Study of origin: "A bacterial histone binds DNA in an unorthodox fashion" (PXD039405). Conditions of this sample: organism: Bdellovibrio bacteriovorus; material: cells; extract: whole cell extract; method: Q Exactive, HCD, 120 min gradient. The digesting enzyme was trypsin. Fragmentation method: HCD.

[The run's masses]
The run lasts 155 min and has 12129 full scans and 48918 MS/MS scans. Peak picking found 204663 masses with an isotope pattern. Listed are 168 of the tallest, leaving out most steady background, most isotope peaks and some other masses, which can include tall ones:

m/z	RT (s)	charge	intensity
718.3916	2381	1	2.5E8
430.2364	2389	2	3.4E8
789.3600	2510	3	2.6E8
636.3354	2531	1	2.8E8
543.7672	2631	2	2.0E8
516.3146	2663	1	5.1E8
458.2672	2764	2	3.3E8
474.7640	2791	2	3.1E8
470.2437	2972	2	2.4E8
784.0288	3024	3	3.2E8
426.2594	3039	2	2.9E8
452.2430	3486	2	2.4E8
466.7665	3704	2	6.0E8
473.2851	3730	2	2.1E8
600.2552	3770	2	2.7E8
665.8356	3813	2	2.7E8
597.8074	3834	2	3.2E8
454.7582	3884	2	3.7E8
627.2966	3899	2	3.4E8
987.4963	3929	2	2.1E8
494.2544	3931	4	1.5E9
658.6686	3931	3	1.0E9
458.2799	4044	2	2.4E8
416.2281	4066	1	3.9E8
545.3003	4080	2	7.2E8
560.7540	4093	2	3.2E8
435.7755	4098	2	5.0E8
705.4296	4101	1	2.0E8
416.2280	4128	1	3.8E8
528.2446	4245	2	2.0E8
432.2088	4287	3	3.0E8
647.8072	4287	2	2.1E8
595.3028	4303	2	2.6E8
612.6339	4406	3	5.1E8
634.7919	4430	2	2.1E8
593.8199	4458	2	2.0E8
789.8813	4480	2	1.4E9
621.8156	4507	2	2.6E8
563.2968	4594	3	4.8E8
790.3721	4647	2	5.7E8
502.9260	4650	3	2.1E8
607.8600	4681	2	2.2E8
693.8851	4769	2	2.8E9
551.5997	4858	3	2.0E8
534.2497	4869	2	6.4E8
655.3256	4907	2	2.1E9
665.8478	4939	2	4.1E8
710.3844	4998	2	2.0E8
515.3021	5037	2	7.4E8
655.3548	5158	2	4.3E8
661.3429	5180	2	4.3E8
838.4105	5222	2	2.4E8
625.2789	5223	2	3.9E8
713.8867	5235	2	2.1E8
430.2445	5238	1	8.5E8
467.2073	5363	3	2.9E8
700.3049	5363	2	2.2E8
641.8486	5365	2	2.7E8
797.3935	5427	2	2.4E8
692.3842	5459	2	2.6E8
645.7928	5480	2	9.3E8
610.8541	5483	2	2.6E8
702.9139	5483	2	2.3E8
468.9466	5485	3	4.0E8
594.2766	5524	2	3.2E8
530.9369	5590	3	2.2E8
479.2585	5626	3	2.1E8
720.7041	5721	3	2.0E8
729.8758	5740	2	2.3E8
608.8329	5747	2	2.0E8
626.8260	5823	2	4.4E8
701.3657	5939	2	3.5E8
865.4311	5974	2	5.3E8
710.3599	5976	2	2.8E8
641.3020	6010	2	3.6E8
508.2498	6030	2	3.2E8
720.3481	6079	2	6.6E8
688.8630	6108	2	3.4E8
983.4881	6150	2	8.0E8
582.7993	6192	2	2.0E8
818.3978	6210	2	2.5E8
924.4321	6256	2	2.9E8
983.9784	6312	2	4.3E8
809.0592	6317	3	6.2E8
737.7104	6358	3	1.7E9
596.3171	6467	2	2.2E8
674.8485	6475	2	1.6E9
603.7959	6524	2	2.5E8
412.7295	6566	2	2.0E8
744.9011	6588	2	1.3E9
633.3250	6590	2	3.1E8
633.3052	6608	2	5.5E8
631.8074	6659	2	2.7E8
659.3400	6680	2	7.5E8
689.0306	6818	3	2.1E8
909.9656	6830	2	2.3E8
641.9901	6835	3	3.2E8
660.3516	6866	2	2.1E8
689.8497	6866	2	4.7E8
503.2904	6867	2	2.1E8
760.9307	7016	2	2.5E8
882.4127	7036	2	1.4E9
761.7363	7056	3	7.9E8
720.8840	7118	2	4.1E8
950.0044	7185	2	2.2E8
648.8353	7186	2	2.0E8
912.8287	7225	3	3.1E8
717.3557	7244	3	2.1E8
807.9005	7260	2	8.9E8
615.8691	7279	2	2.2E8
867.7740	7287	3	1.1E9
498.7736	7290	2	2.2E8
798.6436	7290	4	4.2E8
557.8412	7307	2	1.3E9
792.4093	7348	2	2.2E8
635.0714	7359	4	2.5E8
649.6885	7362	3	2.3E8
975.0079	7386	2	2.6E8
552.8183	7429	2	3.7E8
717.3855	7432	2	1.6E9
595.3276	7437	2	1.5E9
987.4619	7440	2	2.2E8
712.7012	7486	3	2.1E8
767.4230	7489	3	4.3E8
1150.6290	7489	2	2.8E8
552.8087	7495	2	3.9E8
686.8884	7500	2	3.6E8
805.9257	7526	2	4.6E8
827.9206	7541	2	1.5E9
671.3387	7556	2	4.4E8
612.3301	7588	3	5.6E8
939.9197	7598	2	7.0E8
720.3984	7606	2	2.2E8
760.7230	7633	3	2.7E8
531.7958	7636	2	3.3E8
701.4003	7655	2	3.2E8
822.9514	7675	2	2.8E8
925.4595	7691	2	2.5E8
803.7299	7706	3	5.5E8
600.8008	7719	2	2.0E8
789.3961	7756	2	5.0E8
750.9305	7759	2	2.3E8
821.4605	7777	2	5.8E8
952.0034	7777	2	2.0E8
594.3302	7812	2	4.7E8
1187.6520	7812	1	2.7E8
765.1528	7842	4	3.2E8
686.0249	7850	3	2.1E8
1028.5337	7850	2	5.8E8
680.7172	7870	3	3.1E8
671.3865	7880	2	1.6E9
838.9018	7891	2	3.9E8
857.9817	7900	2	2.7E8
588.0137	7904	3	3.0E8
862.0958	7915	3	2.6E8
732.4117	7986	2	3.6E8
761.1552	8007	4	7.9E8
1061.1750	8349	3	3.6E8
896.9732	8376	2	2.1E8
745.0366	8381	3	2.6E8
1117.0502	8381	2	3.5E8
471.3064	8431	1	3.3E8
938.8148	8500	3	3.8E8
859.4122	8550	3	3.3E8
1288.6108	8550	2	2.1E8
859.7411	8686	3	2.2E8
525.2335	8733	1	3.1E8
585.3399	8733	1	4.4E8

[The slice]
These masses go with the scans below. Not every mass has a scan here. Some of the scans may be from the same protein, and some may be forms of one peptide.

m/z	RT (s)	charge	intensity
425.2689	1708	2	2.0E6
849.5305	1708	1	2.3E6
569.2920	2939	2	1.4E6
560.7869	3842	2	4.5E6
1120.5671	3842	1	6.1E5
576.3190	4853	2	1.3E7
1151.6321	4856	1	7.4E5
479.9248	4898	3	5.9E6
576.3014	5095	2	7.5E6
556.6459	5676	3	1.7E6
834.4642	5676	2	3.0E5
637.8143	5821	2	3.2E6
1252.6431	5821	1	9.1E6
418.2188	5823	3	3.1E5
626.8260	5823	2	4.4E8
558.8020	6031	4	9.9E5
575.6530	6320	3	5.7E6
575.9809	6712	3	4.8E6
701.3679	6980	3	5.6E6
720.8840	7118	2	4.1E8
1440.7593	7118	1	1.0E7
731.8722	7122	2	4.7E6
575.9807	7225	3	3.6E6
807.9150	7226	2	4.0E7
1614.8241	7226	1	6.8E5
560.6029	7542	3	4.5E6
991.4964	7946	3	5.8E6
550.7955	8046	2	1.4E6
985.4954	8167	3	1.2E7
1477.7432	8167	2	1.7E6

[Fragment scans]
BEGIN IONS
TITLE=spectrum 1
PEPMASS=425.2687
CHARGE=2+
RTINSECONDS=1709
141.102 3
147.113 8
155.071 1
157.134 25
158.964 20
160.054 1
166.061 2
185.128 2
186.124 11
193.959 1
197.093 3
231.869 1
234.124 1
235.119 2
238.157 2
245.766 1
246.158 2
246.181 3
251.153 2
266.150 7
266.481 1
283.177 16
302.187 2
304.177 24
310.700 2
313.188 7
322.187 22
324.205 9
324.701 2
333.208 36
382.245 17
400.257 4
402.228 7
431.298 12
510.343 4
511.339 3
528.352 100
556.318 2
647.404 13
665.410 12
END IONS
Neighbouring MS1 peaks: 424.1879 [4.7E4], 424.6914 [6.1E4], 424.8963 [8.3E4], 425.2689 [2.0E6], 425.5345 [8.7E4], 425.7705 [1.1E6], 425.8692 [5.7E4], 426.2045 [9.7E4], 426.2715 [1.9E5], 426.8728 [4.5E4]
Ions assigned: {"147.11": "y1", "246.18": "y2", "431.30": "y3", "528.35": "y4", "665.41": "y5", "333.21": "y5^2", "185.13": "b2", "322.19": "b3", "510.34": "y4-18", "304.18": "b3-18", "157.13": "a2", "235.12": "int. HP", "251.15": "int. IH", "283.18": "int. PK[+57.0215]", "382.25": "int. PK[+57.0215]V"}
Sequence: AIHPK[+57.0215]VK - 0.90
Protein: Acyl carrier protein (acpP, Q6MLJ8)

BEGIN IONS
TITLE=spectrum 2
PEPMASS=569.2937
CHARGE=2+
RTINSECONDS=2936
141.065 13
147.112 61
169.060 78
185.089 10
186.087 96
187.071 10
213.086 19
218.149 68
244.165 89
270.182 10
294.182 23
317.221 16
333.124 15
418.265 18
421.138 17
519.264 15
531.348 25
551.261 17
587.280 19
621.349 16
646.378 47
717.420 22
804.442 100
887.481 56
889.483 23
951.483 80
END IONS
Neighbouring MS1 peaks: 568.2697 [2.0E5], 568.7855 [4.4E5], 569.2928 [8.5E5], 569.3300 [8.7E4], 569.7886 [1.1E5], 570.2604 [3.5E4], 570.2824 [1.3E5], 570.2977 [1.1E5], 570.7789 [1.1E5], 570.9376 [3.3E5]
Ions assigned: {"147.11": "y1", "218.15": "y2", "317.22": "y3", "418.27": "y4", "531.35": "y5", "646.38": "y6", "717.42": "y7", "186.09": "b2", "169.06": "b2-17", "187.07": "int. AD"}
Sequence: GQMTADLTVAK via the M+3 peak - 0.85
Protein: a variant or close relative of Uncharacterized protein (Bd2533, Q6MK77)

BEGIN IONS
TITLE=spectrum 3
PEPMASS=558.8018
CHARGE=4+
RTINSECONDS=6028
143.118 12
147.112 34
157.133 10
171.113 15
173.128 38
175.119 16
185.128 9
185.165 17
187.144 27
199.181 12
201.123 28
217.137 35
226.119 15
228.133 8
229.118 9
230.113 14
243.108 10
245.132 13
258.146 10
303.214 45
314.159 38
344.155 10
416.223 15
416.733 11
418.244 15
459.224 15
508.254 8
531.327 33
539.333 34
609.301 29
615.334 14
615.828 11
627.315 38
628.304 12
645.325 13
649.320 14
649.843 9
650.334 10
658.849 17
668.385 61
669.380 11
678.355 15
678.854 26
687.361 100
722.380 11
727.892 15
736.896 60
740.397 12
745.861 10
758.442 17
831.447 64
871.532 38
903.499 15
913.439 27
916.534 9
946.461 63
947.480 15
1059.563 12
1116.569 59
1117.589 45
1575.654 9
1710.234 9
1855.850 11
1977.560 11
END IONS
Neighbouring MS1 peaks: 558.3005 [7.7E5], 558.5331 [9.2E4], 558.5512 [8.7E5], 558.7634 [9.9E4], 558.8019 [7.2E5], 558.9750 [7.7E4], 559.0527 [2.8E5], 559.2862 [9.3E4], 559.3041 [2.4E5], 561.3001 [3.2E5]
Ions assigned: {"147.11": "y1", "303.21": "y2", "418.24": "y3", "531.33": "y4", "668.39": "y5", "831.45": "y6", "416.22": "y6^2", "946.46": "y7", "1059.56": "y8", "1116.57": "y9", "615.33": "y10^2", "658.85": "y11^2", "687.36": "y12^2", "736.90": "y13^2", "201.12": "b2", "645.33": "b6", "649.84": "y11-18^2", "650.33": "y11-17^2", "678.36": "y12-18^2", "678.85": "y12-17^2", "727.89": "y13-18^2", "627.32": "b6-18", "628.30": "b6-17", "740.40": "b7-18", "173.13": "a2", "143.12": "int. LG-28", "171.11": "int. LG", "229.12": "int. LD", "230.11": "int. QT", "243.11": "int. NQ", "258.15": "int. GSL", "344.16": "int. TNQ"}
Sequence: ISTNQTIVGSLGLDYHLDRK via the M+2 peak - 0.99
Protein: Uncharacterized protein (Bd2533, Q6MK77)

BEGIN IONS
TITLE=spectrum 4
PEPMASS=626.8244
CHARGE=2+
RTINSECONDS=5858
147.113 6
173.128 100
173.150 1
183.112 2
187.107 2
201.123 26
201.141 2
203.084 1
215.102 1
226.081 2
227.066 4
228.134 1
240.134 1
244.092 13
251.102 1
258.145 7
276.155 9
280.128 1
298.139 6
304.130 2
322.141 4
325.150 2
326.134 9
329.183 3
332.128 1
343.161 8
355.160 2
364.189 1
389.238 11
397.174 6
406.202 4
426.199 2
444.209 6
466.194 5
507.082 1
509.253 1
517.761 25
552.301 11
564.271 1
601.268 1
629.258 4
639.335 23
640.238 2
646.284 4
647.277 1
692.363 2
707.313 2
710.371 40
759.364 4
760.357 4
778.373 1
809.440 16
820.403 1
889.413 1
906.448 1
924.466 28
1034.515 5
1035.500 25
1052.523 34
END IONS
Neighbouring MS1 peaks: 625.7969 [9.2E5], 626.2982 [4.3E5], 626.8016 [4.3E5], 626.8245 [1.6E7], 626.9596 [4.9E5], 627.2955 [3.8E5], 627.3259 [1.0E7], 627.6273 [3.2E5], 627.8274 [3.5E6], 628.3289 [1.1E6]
Ions assigned: {"147.11": "y1", "276.16": "y2", "389.24": "y3", "552.30": "y4", "639.34": "y5", "710.37": "y6", "809.44": "y7", "924.47": "y8", "1052.52": "y9", "201.12": "b2", "329.18": "b3", "444.21": "b4", "258.15": "y2-18", "692.36": "y6-18", "906.45": "y8-18", "1034.52": "y9-18", "1035.50": "y9-17", "517.76": "y9-18^2", "183.11": "b2-18", "426.20": "b4-18", "173.13": "a2", "187.11": "int. DV-28", "215.10": "int. DV", "228.13": "int. VQ", "244.09": "int. QD", "251.10": "int. SY", "304.13": "int. ASY-18", "322.14": "int. ASY", "343.16": "int. VQD", "364.19": "int. SYL"}
Sequence: TVQDVASYLEK - 0.99
Protein: Acyl carrier protein (acpP, Q6MLJ8)

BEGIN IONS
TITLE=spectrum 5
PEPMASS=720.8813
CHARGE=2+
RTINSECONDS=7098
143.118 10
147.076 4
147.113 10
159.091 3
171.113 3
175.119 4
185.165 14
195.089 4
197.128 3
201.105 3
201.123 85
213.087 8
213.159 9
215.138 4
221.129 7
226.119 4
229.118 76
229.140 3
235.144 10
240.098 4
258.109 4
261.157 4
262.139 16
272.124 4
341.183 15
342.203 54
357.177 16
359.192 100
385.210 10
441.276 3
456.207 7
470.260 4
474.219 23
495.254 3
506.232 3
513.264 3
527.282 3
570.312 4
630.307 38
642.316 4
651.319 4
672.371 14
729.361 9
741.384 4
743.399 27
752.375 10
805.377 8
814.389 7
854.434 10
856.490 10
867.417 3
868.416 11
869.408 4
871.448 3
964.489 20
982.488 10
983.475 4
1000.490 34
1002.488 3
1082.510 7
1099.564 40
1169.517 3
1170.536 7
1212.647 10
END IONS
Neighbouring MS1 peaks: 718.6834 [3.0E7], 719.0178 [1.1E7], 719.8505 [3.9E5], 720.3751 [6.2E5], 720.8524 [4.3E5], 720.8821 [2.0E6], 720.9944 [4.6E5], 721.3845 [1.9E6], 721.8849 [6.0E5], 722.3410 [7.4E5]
Ions assigned: {"147.11": "y1", "262.14": "y2", "359.19": "y3", "474.22": "y4", "630.31": "y6", "743.40": "y7", "871.45": "y8", "1000.49": "y9", "1099.56": "y10", "1212.65": "y11", "229.12": "b2", "342.20": "b3", "441.28": "b4", "570.31": "b5", "341.18": "y3-18", "456.21": "y4-18", "854.43": "y8-17", "982.49": "y9-18", "983.48": "y9-17", "201.12": "a2", "143.12": "int. LG-28", "171.11": "int. LG", "185.17": "int. IV-28", "213.09": "int. DP", "213.16": "int. IV", "240.10": "int. EQ-18", "258.11": "int. EQ", "272.12": "int. GVD", "357.18": "int. VEQ", "385.21": "int. LGVD", "470.26": "int. IVEQ"}
Sequence: DIIVEQLGVDPDK - 0.99
Protein: Acyl carrier protein (acpP, Q6MLJ8)

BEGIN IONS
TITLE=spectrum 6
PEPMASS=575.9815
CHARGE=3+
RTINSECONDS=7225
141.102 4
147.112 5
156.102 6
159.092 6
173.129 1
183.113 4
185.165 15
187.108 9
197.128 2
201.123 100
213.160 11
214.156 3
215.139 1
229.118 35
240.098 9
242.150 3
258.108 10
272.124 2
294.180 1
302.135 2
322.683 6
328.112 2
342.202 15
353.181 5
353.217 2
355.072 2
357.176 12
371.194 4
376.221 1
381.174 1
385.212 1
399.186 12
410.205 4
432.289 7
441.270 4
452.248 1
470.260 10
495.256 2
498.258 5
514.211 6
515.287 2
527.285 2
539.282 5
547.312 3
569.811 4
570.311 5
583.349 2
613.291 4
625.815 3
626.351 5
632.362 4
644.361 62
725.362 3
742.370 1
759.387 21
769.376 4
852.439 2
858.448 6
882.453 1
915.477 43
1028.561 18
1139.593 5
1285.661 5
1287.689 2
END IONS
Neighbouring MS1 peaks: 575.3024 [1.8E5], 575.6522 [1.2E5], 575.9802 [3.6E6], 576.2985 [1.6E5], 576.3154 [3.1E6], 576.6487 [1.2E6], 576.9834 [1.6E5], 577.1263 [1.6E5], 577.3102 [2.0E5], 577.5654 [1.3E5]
Relative to scan 5, the neutral mass is about 285.17 Da heavier. Recurring here: scan 5's b2, b3, b4, b5 and y1. Shifted by that mass: that scan's y2 to 547.31 (y4 here), y3 to 644.36 (y5 here), y4 to 759.39 (y6 here), y6 to 915.48 (y8 here), y7 to 1028.56 (y9 here).
Ions assigned: {"147.11": "y1", "547.31": "y4", "644.36": "y5", "322.68": "y5^2", "759.39": "y6", "858.45": "y7", "915.48": "y8", "1028.56": "y9", "1285.66": "y11", "229.12": "b2", "342.20": "b3", "441.27": "b4", "570.31": "b5", "626.35": "y5-18", "371.19": "y6-18^2", "1139.59": "y10-17", "569.81": "y10-18^2", "201.12": "a2", "185.17": "int. IV-28", "213.16": "int. IV", "214.16": "int. QL-28", "240.10": "int. EQ-18", "242.15": "int. QL", "258.11": "int. EQ", "272.12": "int. GVD", "302.14": "int. DK[+58.0055]", "328.11": "int. DPD", "357.18": "int. VEQ", "399.19": "int. PDK[+58.0055]", "470.26": "int. IVEQ", "498.26": "int. PDK[+58.0055]V", "514.21": "int. DPDK[+58.0055]"}
Sequence: DIIVEQLGVDPDK[+58.0055]VK - 0.65 / DIIVEQLGVDPDKVK[+58.0055] - 0.05
The fragments leave the site open.
Protein: Acyl carrier protein (acpP, Q6MLJ8), if the peptide is right

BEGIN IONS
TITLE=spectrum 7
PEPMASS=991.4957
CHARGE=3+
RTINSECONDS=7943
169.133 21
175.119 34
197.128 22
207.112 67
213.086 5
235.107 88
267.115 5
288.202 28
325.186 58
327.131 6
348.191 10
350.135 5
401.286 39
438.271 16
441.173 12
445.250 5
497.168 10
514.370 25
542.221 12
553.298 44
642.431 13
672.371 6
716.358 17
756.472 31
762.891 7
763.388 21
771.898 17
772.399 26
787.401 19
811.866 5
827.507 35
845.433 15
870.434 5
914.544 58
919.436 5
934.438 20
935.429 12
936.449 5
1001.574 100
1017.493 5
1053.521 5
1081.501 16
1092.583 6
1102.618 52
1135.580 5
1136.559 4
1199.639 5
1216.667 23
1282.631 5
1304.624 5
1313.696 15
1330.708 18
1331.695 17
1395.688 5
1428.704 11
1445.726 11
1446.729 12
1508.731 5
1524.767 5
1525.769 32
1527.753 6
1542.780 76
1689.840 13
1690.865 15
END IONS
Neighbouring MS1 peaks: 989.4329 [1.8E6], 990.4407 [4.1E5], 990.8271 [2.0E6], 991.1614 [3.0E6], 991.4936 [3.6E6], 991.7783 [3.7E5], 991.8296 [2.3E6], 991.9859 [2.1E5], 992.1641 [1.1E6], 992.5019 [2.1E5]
Ions assigned: {"175.12": "y1", "288.20": "y2", "401.29": "y3", "514.37": "y4", "642.43": "y5", "756.47": "y6", "827.51": "y7", "914.54": "y8", "1001.57": "y9", "1102.62": "y10", "1216.67": "y11", "1330.71": "y12", "1445.73": "y13", "1542.78": "y14", "771.90": "y14^2", "1689.84": "y15", "845.43": "y15^2", "235.11": "b2", "348.19": "b3", "445.25": "b4", "672.37": "b6", "1428.70": "b12", "1199.64": "y11-17", "1313.70": "y12-17", "1524.77": "y14-18", "762.89": "y14-18^2", "763.39": "y14-17^2", "1508.73": "b13-17", "207.11": "a2", "169.13": "int. PV-28", "197.13": "int. PV", "213.09": "int. PD", "325.19": "int. PVQ", "327.13": "int. PDN", "350.14": "int. DYA", "438.27": "int. IPVQ", "441.17": "int. PDNN", "497.17": "int. DYAM[+15.9949]", "542.22": "int. PDNNT", "553.30": "int. PVQLD", "716.36": "int. PVQLDY", "772.40": "y14^2+i", "1446.73": "y13+i", "1525.77": "y14-18+i"}
Sequence: SFIPVQLDYAM[+15.9949]FPDNNTSSANQIIIR via the M+2 peak - 0.65 / SFIPVQLDYAM[+15.9949]FPDNNTSSANQIILR via the M+2 peak - 0.30
Leucine and isoleucine cannot be told apart here.
Protein: Uncharacterized protein (Bd2533, Q6MK77)

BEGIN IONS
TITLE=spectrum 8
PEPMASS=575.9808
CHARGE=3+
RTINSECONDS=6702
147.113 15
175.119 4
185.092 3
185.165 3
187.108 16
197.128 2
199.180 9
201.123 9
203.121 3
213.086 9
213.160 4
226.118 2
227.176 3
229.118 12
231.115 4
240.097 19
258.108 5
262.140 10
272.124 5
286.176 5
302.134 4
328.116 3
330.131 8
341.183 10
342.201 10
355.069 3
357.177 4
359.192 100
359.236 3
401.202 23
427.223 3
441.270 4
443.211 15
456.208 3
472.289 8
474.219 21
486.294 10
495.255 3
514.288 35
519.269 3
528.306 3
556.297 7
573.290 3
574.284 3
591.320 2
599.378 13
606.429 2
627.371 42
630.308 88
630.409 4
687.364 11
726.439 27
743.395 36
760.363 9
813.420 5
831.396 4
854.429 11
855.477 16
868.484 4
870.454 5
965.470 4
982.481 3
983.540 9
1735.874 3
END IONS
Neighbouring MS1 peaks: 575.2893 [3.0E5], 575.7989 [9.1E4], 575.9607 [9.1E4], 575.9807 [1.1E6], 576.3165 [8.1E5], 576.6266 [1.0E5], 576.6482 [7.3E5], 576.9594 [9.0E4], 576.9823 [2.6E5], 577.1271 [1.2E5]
Relative to scan 5, this peptide measures about 285.17 Da heavier. The peaks in common include scan 5's y1, y2, y3, y4, y6 and y7. Shifted by that mass: that scan's b2 to 514.29 (b4 here), b3 to 627.37 (b5 here), b4 to 726.44 (b6 here), b5 to 855.48 (b7 here).
Ions assigned: {"147.11": "y1", "262.14": "y2", "359.19": "y3", "474.22": "y4", "573.29": "y5", "630.31": "y6", "743.40": "y7", "286.18": "b2", "401.20": "b3", "514.29": "b4", "627.37": "b5", "726.44": "b6", "855.48": "b7", "983.54": "b8", "341.18": "y3-18", "456.21": "y4-18", "854.43": "y8-17", "427.22": "y8-18^2", "982.48": "y9-18", "486.29": "a4", "599.38": "a5", "185.09": "int. DP-28", "185.17": "int. IV-28", "199.18": "int. II-28", "201.12": "int. DI-28", "213.09": "int. DP", "213.16": "int. IV", "227.18": "int. II", "229.12": "int. DI", "240.10": "int. EQ-18", "258.11": "int. EQ", "272.12": "int. GVD", "302.13": "int. K[+58.0055]D", "328.12": "int. DPD", "342.20": "int. DII", "357.18": "int. VEQ", "441.27": "int. DIIV", "528.31": "int. K[+58.0055]DII"}
Sequence: VK[+58.0055]DIIVEQLGVDPDK - 0.70
Protein: Acyl carrier protein (acpP, Q6MLJ8), if the peptide is right

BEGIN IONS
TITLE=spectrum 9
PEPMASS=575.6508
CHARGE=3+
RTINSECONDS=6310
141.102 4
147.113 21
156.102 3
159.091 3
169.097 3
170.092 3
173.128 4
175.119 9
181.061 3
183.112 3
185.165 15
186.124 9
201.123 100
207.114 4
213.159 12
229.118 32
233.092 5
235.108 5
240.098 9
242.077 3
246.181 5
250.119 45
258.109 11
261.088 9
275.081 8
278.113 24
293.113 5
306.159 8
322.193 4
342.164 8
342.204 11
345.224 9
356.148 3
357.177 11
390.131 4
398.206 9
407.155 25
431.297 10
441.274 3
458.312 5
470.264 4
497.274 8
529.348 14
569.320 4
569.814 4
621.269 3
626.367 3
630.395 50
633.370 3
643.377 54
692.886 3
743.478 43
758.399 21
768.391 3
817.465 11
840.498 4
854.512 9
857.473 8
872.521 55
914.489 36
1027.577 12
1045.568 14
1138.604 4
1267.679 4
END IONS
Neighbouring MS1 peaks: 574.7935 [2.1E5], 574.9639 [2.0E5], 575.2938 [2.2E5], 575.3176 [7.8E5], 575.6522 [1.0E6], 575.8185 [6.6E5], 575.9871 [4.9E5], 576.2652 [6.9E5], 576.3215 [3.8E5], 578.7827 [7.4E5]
Compared with scan 5, the neutral mass is about 284.18 Da heavier. Recurring here: that scan's b2, b3, b4 and y1. Moved by the same mass: scan 5's y3 to 643.38 (y5 here), y4 to 758.40 (y6 here), y6 to 914.49 (y8 here), y7 to 1027.58 (y9 here).
Ions assigned: {"147.11": "y1", "246.18": "y2", "431.30": "y3", "643.38": "y5", "322.19": "y5^2", "758.40": "y6", "857.47": "y7", "914.49": "y8", "1027.58": "y9", "229.12": "b2", "342.20": "b3", "441.27": "b4", "1138.60": "y10-17", "569.32": "y10-18^2", "569.81": "y10-17^2", "201.12": "a2", "357.18": "int. VEQ", "398.21": "int. PDK[+57.0215]", "470.26": "int. IVEQ", "497.27": "int. PDK[+57.0215]V"}
Sequence: DIIVEQLGVDPDK[+57.0215]VK - 0.75
Protein: Acyl carrier protein (acpP, Q6MLJ8), if the peptide is right

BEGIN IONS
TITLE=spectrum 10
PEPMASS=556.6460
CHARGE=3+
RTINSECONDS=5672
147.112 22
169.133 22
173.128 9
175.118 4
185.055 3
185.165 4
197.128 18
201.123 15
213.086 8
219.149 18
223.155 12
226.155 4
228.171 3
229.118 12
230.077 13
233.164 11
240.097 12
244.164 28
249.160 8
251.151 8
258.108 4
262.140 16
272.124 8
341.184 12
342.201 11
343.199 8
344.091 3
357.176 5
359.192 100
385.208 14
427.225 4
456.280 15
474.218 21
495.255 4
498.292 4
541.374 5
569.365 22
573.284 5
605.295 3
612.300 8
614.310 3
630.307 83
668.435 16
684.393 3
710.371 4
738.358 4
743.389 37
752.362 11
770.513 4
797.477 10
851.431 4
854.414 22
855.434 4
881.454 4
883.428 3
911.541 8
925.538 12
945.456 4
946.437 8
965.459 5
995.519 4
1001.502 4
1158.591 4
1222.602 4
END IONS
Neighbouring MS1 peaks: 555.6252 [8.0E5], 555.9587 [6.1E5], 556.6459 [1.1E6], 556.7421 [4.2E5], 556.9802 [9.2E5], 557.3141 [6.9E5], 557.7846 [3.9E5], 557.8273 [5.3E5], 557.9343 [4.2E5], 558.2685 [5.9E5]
Compared with scan 5, this peptide measures about 227.17 Da heavier. Recurring here: scan 5's y1, y2, y3, y4, y6 and y7. Moved by the same mass: that scan's b2 to 456.28 (b4 here), b3 to 569.37 (b5 here), b4 to 668.44 (b6 here), b5 to 797.48 (b7 here).
Ions assigned: {"147.11": "y1", "262.14": "y2", "359.19": "y3", "474.22": "y4", "573.28": "y5", "630.31": "y6", "743.39": "y7", "228.17": "b2", "343.20": "b3", "456.28": "b4", "569.37": "b5", "668.44": "b6", "797.48": "b7", "925.54": "b8", "341.18": "y3-18", "612.30": "y6-18", "854.41": "y8-17", "427.23": "y8-18^2", "541.37": "a5", "201.12": "int. DI-28", "213.09": "int. DP", "229.12": "int. DI", "240.10": "int. EQ-18", "258.11": "int. EQ", "272.12": "int. GVD", "342.20": "int. DII", "357.18": "int. VEQ", "385.21": "int. LGVD"}
Sequence: VKDIIVEQLGVDPDK - 0.99
Protein: Acyl carrier protein (acpP, Q6MLJ8)

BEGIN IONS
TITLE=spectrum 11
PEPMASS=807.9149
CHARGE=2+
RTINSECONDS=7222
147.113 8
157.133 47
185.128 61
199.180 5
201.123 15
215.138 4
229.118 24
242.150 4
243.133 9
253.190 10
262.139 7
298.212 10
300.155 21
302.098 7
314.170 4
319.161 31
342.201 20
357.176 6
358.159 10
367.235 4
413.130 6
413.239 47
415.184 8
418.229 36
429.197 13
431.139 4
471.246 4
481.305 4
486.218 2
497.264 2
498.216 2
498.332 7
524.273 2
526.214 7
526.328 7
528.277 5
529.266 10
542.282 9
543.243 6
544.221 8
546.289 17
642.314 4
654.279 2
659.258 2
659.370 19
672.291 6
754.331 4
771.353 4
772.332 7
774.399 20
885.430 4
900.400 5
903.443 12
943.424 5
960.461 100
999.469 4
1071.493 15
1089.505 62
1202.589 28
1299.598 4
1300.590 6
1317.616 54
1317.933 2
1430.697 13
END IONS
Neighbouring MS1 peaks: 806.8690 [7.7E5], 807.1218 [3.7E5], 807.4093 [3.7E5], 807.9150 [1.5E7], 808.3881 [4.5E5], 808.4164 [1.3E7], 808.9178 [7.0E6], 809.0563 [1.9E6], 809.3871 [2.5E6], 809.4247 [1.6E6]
Ions assigned: {"147.11": "y1", "262.14": "y2", "319.16": "y3", "418.23": "y4", "546.29": "y5", "659.37": "y6", "774.40": "y7", "903.44": "y8", "960.46": "y9", "1089.51": "y10", "1202.59": "y11", "1317.62": "y12", "1430.70": "y13", "185.13": "b2", "298.21": "b3", "413.24": "b4", "526.33": "b5", "528.28": "y5-18", "529.27": "y5-17", "885.43": "y8-18", "1071.49": "y10-18", "1299.60": "y12-18", "1300.59": "y12-17", "157.13": "a2", "498.33": "a5", "201.12": "int. ID-28", "215.14": "int. LE-28", "229.12": "int. ID", "242.15": "int. LQ", "243.13": "int. LE", "300.16": "int. LEG", "302.10": "int. GED", "342.20": "int. LID", "357.18": "int. DLQ", "358.16": "int. DLE", "415.18": "int. DLEG", "429.20": "int. LEGE", "431.14": "int. EGED", "471.25": "int. IDLE", "486.22": "int. EDLQ"}
Sequence: ALIDLEGEDLQVGDK - 0.99
Protein: Uncharacterized protein (Bd2533, Q6MK77)

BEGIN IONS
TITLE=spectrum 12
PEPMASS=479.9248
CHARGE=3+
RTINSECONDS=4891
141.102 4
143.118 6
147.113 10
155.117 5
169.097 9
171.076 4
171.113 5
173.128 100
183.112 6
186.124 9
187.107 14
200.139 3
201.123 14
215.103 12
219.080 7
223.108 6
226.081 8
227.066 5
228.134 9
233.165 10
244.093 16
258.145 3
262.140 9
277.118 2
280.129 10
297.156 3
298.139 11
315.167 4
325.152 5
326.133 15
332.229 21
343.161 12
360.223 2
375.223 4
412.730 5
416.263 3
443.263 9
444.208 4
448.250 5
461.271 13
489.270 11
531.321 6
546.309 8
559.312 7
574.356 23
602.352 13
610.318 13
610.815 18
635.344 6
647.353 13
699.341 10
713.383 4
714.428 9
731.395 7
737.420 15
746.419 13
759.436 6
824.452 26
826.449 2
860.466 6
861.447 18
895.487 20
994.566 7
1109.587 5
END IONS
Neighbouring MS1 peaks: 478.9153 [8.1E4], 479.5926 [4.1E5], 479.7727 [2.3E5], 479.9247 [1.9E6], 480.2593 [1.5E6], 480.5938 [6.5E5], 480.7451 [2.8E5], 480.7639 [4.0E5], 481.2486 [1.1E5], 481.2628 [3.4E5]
Compared with scan 4, this peptide measures about 185.12 Da heavier. Recurring here: scan 4's b2, b4 and y1. Shifted by that mass: that scan's y2 to 461.27 (y3 here), y3 to 574.36 (y4 here), y4 to 737.42 (y5 here), y5 to 824.45 (y6 here), y6 to 895.49 (y7 here).
Ions assigned: {"147.11": "y1", "332.23": "y2", "461.27": "y3", "574.36": "y4", "737.42": "y5", "824.45": "y6", "412.73": "y6^2", "895.49": "y7", "448.25": "y7^2", "994.57": "y8", "1109.59": "y9", "201.12": "b2", "444.21": "b4", "443.26": "y3-18", "489.27": "y8-17^2", "610.32": "y10-18^2", "610.82": "y10-17^2", "183.11": "b2-18", "173.13": "a2", "143.12": "int. VA-28", "171.11": "int. VA", "187.11": "int. DV-28", "200.14": "int. VQ-28", "215.10": "int. DV", "228.13": "int. VQ", "244.09": "int. QD", "258.15": "int. VAS", "297.16": "int. EK[+57.0215]-18", "315.17": "int. EK[+57.0215]", "343.16": "int. VQD"}
Sequence: TVQDVASYLEK[+57.0215]K - 0.80 / TVQDVASYLEKK[+57.0215] - 0.10
The fragments leave the site open.
Protein: Acyl carrier protein (acpP, Q6MLJ8)

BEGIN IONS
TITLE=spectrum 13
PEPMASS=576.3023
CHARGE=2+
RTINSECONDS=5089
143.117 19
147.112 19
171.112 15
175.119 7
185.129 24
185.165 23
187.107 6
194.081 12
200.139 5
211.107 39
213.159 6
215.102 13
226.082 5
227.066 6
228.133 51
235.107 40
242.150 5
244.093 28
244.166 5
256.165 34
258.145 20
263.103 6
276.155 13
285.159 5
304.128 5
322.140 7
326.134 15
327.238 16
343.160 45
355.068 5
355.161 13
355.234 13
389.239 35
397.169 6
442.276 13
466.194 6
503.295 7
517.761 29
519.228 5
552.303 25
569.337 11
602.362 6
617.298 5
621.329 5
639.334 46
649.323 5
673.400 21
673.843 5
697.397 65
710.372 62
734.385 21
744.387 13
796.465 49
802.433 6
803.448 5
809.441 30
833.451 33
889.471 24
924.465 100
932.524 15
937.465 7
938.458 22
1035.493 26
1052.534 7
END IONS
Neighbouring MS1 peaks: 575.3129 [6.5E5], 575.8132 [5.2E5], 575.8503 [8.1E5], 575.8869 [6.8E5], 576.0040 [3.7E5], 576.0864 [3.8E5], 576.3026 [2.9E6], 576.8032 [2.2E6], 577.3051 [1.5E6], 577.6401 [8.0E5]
Compared with scan 4, this peptide measures about 101.04 Da lighter. Shared peaks include that scan's y1, y2, y3, y4, y5, y6, y7 and y8. Shifted by that mass: that scan's b3 to 228.13 (b2 here), b4 to 343.16 (b3 here).
Ions assigned: {"147.11": "y1", "276.16": "y2", "389.24": "y3", "552.30": "y4", "639.33": "y5", "710.37": "y6", "809.44": "y7", "924.47": "y8", "228.13": "b2", "343.16": "b3", "258.15": "y2-18", "1035.49": "y9-17", "517.76": "y9-18^2", "211.11": "b2-17", "326.13": "b3-17", "200.14": "a2", "143.12": "int. VA-28", "171.11": "int. VA", "187.11": "int. DV-28", "215.10": "int. DV", "244.09": "int. QD", "304.13": "int. ASY-18", "322.14": "int. ASY"}
Sequence: VQDVASYLEK - 0.99
Protein: Acyl carrier protein (acpP, Q6MLJ8)

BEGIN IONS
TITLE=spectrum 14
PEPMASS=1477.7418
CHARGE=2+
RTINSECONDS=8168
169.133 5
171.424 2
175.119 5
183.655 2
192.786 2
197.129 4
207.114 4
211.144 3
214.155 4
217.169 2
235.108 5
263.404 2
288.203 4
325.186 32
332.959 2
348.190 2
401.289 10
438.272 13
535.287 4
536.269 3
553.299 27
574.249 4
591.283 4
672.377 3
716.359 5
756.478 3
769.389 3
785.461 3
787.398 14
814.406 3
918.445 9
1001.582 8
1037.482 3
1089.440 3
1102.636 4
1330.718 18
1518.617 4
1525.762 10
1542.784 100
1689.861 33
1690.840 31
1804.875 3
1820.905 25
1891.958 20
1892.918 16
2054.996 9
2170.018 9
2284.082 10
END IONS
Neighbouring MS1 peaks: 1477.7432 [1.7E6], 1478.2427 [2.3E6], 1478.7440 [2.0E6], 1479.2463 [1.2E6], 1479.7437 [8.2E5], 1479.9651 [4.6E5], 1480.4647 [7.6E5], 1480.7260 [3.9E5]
Ions assigned: {"175.12": "y1", "288.20": "y2", "401.29": "y3", "756.48": "y6", "1001.58": "y9", "1102.64": "y10", "1330.72": "y12", "1542.78": "y14", "1689.86": "y15", "1820.91": "y16", "1891.96": "y17", "2055.00": "y18", "2170.02": "y19", "235.11": "b2", "348.19": "b3", "672.38": "b6", "785.46": "b7", "1525.76": "y14-17", "207.11": "a2", "169.13": "int. PV-28", "197.13": "int. PV", "211.14": "int. IP", "325.19": "int. PVQ", "438.27": "int. IPVQ", "553.30": "int. PVQLD", "716.36": "int. PVQLDY"}
Sequence: SFIPVQLDYAMFPDNNTSSANQIILR - 0.70 / SFIPVQLDYAMFPDNNTSSANQIIIR - 0.25
Leucine and isoleucine cannot be told apart here.
Protein: Uncharacterized protein (Bd2533, Q6MK77)

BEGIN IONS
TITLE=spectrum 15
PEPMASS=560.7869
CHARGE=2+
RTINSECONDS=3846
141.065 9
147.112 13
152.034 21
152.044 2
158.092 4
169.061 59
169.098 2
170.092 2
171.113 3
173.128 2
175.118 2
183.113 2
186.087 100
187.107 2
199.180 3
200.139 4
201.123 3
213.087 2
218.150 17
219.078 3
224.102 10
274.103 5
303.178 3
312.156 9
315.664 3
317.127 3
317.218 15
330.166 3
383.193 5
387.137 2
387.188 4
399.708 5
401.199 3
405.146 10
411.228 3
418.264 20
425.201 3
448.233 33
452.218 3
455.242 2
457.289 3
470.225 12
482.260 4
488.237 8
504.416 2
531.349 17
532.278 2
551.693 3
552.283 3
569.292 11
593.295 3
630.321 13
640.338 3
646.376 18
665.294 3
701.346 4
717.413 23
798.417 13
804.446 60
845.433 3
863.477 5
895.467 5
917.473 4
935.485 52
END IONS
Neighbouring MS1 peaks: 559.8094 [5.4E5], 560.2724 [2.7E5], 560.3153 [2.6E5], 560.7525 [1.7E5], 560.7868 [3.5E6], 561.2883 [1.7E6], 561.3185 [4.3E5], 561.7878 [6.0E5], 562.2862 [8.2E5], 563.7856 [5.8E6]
Ions assigned: {"147.11": "y1", "218.15": "y2", "317.22": "y3", "418.26": "y4", "531.35": "y5", "646.38": "y6", "717.41": "y7", "804.45": "y8", "935.49": "y9", "532.28": "y10^2", "186.09": "b2", "317.13": "b3", "200.14": "y2-18", "201.12": "y2-17", "917.47": "y9-18", "169.06": "b2-17", "387.14": "b4-17", "158.09": "a2", "171.11": "int. VA", "219.08": "int. MS", "274.10": "int. SAD", "312.16": "int. DLT-18", "330.17": "int. DLT", "387.19": "int. SADL", "401.20": "int. ADLT", "405.15": "int. MSAD"}
Sequence: GQMSADLTVAK - 0.99
Protein: Uncharacterized protein (Bd2533, Q6MK77)

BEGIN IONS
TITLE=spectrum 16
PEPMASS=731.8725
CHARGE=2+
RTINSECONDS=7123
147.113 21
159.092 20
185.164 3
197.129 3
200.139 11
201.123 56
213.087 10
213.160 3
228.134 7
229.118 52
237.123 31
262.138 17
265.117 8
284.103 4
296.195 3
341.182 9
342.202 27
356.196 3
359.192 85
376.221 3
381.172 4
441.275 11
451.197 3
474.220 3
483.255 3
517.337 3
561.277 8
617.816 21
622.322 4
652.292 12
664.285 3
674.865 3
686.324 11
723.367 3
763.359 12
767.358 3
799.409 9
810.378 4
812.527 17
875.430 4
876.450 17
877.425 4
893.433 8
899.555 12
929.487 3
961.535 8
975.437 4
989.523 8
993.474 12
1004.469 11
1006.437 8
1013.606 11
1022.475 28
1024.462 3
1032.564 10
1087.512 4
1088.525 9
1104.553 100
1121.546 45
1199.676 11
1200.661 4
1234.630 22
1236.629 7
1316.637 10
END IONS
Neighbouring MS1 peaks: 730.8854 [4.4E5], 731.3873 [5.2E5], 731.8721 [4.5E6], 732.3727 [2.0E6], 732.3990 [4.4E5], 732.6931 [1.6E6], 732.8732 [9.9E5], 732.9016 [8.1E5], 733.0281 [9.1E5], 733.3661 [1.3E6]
Ions assigned: none
Sequence: not identified

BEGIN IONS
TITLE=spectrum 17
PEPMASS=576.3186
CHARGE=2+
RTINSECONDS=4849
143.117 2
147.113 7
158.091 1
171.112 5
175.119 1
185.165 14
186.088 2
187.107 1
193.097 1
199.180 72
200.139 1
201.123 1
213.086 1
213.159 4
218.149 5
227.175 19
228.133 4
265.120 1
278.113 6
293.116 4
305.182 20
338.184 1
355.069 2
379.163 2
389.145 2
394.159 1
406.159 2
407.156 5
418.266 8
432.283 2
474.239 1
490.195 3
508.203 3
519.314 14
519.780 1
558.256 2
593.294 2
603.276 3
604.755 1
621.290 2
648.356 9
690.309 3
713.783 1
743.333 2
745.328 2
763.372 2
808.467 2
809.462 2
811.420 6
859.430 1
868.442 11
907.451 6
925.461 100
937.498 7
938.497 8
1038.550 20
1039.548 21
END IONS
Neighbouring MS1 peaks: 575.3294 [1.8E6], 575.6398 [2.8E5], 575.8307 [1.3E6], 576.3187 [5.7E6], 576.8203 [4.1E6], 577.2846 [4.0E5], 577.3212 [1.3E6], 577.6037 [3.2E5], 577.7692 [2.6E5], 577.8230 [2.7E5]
Ions assigned: {"147.11": "y1", "218.15": "y2", "305.18": "y3", "418.27": "y4", "519.31": "y5", "648.36": "y6", "811.42": "y7", "868.44": "y8", "925.46": "y9", "1038.55": "y10", "519.78": "y10^2", "227.18": "b2", "200.14": "y2-18", "201.12": "y2-17", "907.45": "y9-18", "199.18": "a2", "143.12": "int. LG-28", "171.11": "int. LG", "228.13": "int. LGG", "265.12": "int. YE-28", "278.11": "int. GGY", "293.12": "int. YE", "394.16": "int. YET", "407.16": "int. GGYE", "1039.55": "y10+i"}
Sequence: ILGGYETLSAK - 0.99
Protein: Uncharacterized protein (Bd2533, Q6MK77)

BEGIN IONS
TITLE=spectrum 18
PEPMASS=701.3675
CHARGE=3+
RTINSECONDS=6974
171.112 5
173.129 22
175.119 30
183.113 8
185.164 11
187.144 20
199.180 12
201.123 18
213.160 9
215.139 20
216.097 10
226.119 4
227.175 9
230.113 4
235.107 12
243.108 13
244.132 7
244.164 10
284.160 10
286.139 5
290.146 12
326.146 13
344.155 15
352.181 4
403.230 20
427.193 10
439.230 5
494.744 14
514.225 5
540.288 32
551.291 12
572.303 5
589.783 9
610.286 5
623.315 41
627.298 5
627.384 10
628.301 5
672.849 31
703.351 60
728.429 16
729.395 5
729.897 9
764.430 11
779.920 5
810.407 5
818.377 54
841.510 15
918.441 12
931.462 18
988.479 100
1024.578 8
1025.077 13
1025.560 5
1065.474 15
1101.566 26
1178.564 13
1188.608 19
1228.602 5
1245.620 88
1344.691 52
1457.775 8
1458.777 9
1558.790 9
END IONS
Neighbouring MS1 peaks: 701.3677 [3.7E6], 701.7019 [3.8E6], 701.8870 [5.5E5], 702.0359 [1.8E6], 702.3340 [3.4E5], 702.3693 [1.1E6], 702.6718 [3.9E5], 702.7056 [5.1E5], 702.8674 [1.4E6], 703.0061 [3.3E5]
Ions assigned: {"175.12": "y1", "290.15": "y2", "403.23": "y3", "540.29": "y4", "703.35": "y5", "352.18": "y5^2", "818.38": "y6", "931.46": "y7", "988.48": "y8", "494.74": "y8^2", "1101.57": "y9", "551.29": "y9^2", "1188.61": "y10", "1245.62": "y11", "623.32": "y11^2", "1344.69": "y12", "672.85": "y12^2", "1457.78": "y13", "729.40": "y13^2", "779.92": "y14^2", "201.12": "b2", "1228.60": "y11-17", "183.11": "b2-18", "284.16": "b3-18", "173.13": "a2", "171.11": "int. LG", "185.16": "int. IV-28", "187.14": "int. TI-28", "213.16": "int. IV", "215.14": "int. TI", "216.10": "int. TN", "226.12": "int. VGS-18", "230.11": "int. QT", "243.11": "int. NQ", "244.13": "int. VGS", "286.14": "int. GLD", "326.15": "int. TNQ-18", "344.16": "int. TNQ", "1458.78": "y13+i"}
Sequence: ISTNQTIVGSLGLDYHLDR - 0.99
Protein: Uncharacterized protein (Bd2533, Q6MK77)

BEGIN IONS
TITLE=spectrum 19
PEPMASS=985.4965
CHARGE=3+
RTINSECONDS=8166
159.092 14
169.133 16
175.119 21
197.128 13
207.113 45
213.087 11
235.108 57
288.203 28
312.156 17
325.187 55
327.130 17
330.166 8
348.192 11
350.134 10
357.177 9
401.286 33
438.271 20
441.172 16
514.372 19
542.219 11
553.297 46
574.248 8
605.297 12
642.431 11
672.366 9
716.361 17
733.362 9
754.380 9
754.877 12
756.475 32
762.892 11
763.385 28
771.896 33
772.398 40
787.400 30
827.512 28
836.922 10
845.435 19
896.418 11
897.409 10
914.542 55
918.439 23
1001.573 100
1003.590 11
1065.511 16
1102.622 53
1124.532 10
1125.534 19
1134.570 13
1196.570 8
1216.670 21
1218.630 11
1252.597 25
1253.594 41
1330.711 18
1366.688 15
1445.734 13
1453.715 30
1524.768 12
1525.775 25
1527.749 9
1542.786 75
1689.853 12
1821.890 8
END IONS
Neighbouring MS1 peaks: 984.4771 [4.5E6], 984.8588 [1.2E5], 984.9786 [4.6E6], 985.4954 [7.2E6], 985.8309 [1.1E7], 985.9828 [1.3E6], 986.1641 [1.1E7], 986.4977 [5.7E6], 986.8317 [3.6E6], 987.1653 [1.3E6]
Ions assigned: {"175.12": "y1", "288.20": "y2", "401.29": "y3", "514.37": "y4", "642.43": "y5", "756.48": "y6", "827.51": "y7", "914.54": "y8", "1001.57": "y9", "1102.62": "y10", "1216.67": "y11", "1330.71": "y12", "1445.73": "y13", "1542.79": "y14", "771.90": "y14^2", "1689.85": "y15", "845.44": "y15^2", "235.11": "b2", "348.19": "b3", "672.37": "b6", "1524.77": "y14-18", "1525.78": "y14-17", "762.89": "y14-18^2", "763.39": "y14-17^2", "836.92": "y15-17^2", "207.11": "a2", "169.13": "int. PV-28", "197.13": "int. PV", "213.09": "int. PD", "325.19": "int. PVQ", "327.13": "int. PDN", "350.13": "int. DYA", "357.18": "int. QLD", "438.27": "int. IPVQ", "441.17": "int. PDNN", "542.22": "int. PDNNT", "553.30": "int. PVQLD", "716.36": "int. PVQLDY", "772.40": "y14^2+i"}
Sequence: SFIPVQLDYAMFPDNNTSSANQIILR - 0.70 / SFIPVQLDYAMFPDNNTSSANQIIIR - 0.25
Leucine and isoleucine cannot be told apart here.
Protein: Uncharacterized protein (Bd2533, Q6MK77)

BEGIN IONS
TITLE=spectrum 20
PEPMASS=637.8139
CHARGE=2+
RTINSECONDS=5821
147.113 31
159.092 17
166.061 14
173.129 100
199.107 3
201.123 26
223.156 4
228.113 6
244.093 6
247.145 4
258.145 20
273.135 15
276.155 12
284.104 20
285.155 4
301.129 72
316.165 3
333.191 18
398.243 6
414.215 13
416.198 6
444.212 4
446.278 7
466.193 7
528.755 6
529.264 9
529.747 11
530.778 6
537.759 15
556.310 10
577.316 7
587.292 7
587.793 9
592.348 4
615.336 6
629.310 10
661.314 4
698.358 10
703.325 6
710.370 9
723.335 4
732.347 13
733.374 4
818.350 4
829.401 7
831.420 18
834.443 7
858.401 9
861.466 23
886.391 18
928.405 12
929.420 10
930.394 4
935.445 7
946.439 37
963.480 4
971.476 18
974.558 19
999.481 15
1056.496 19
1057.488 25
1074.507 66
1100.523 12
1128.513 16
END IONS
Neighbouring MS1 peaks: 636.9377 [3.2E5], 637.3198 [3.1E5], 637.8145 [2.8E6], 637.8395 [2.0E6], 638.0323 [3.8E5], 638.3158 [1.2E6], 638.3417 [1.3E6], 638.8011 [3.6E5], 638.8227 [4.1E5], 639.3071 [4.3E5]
Ions assigned: none
Sequence: no peptide assigned

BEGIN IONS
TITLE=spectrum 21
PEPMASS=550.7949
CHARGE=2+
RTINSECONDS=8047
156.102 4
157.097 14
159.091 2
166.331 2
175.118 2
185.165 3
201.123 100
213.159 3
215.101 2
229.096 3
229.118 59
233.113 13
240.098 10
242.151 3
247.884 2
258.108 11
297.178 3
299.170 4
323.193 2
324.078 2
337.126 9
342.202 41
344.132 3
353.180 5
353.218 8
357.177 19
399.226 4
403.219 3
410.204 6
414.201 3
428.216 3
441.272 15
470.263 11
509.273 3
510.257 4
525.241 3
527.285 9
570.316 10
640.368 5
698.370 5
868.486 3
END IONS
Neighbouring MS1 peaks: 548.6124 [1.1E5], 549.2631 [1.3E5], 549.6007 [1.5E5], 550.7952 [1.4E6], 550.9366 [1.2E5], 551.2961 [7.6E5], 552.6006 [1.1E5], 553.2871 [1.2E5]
Against scan 5, the neutral mass is about 340.17 Da lighter. The peaks in common include that scan's b2, b3, b4 and b5. Moved by the same mass: scan 5's y7 to 403.22 (y4 here).
Ions assigned: {"233.11": "y2", "403.22": "y4", "229.12": "b2", "342.20": "b3", "441.27": "b4", "570.32": "b5", "698.37": "b6", "868.49": "b8", "215.10": "y2-18", "201.12": "a2", "157.10": "int. GV", "185.17": "int. IV-28", "213.16": "int. IV", "240.10": "int. EQ-18", "242.15": "int. QL", "258.11": "int. EQ", "299.17": "int. QLG", "357.18": "int. VEQ", "428.22": "int. EQLG", "470.26": "int. IVEQ"}
Sequence: DIIVEQLGVD - 0.99
Protein: Acyl carrier protein (acpP, Q6MLJ8)

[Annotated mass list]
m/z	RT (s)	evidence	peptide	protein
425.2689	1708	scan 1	AIHPK[+57.0215]VK	acpP
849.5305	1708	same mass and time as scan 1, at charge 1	AIHPK[+57.0215]VK	acpP
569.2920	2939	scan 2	GQMTADLTVAK via the M+3 peak	a variant or close relative of Uncharacterized protein (Q6MK77)
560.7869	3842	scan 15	GQMSADLTVAK	Uncharacterized protein (Q6MK77)
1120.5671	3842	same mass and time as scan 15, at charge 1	GQMSADLTVAK	Uncharacterized protein (Q6MK77)
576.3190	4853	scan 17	ILGGYETLSAK	Uncharacterized protein (Q6MK77)
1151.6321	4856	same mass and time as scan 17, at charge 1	ILGGYETLSAK	Uncharacterized protein (Q6MK77)
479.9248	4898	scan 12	TVQDVASYLEK[+57.0215]K (site uncertain)	acpP
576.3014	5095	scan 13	VQDVASYLEK	acpP
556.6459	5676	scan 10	VKDIIVEQLGVDPDK	acpP
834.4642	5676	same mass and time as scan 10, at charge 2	VKDIIVEQLGVDPDK	acpP
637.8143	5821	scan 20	unlabelled	-
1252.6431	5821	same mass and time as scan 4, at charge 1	TVQDVASYLEK	acpP
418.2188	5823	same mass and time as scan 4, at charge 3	TVQDVASYLEK	acpP
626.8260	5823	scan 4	TVQDVASYLEK	acpP
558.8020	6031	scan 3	ISTNQTIVGSLGLDYHLDRK via the M+2 peak	Uncharacterized protein (Q6MK77)
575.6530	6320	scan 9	DIIVEQLGVDPDK[+57.0215]VK (uncertain)	acpP, if the peptide is right
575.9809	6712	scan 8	VK[+58.0055]DIIVEQLGVDPDK (uncertain)	acpP, if the peptide is right
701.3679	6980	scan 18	ISTNQTIVGSLGLDYHLDR	Uncharacterized protein (Q6MK77)
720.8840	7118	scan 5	DIIVEQLGVDPDK	acpP
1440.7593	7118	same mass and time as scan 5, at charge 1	DIIVEQLGVDPDK	acpP
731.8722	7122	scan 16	unlabelled	-
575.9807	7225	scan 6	DIIVEQLGVDPDK[+58.0055]VK (uncertain)	acpP, if the peptide is right
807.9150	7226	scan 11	ALIDLEGEDLQVGDK	Uncharacterized protein (Q6MK77)
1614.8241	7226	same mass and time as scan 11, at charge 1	ALIDLEGEDLQVGDK	Uncharacterized protein (Q6MK77)
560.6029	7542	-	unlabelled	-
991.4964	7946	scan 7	SFIPVQLDYAM[+15.9949]FPDNNTSSANQIIIR via the M+2 peak (I or L uncertain)	Uncharacterized protein (Q6MK77)
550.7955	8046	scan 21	DIIVEQLGVD	acpP
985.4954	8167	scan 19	SFIPVQLDYAMFPDNNTSSANQIILR (I or L uncertain)	Uncharacterized protein (Q6MK77)
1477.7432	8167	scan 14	SFIPVQLDYAMFPDNNTSSANQIILR (I or L uncertain)	Uncharacterized protein (Q6MK77)

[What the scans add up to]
- Scans 1, 4, 5, 10, 12, 13 and 21: 7 peptides of Acyl carrier protein (acpP, Q6MLJ8). These scans cover residues 2-21 and 64-75 of its 78 residues. Scans 6, 8 and 9 may belong here too.
- Scans 2, 3, 7, 11, 14, 15, 17, 18 and 19: 8 peptides of Uncharacterized protein (Bd2533, Q6MK77) or of its close relatives.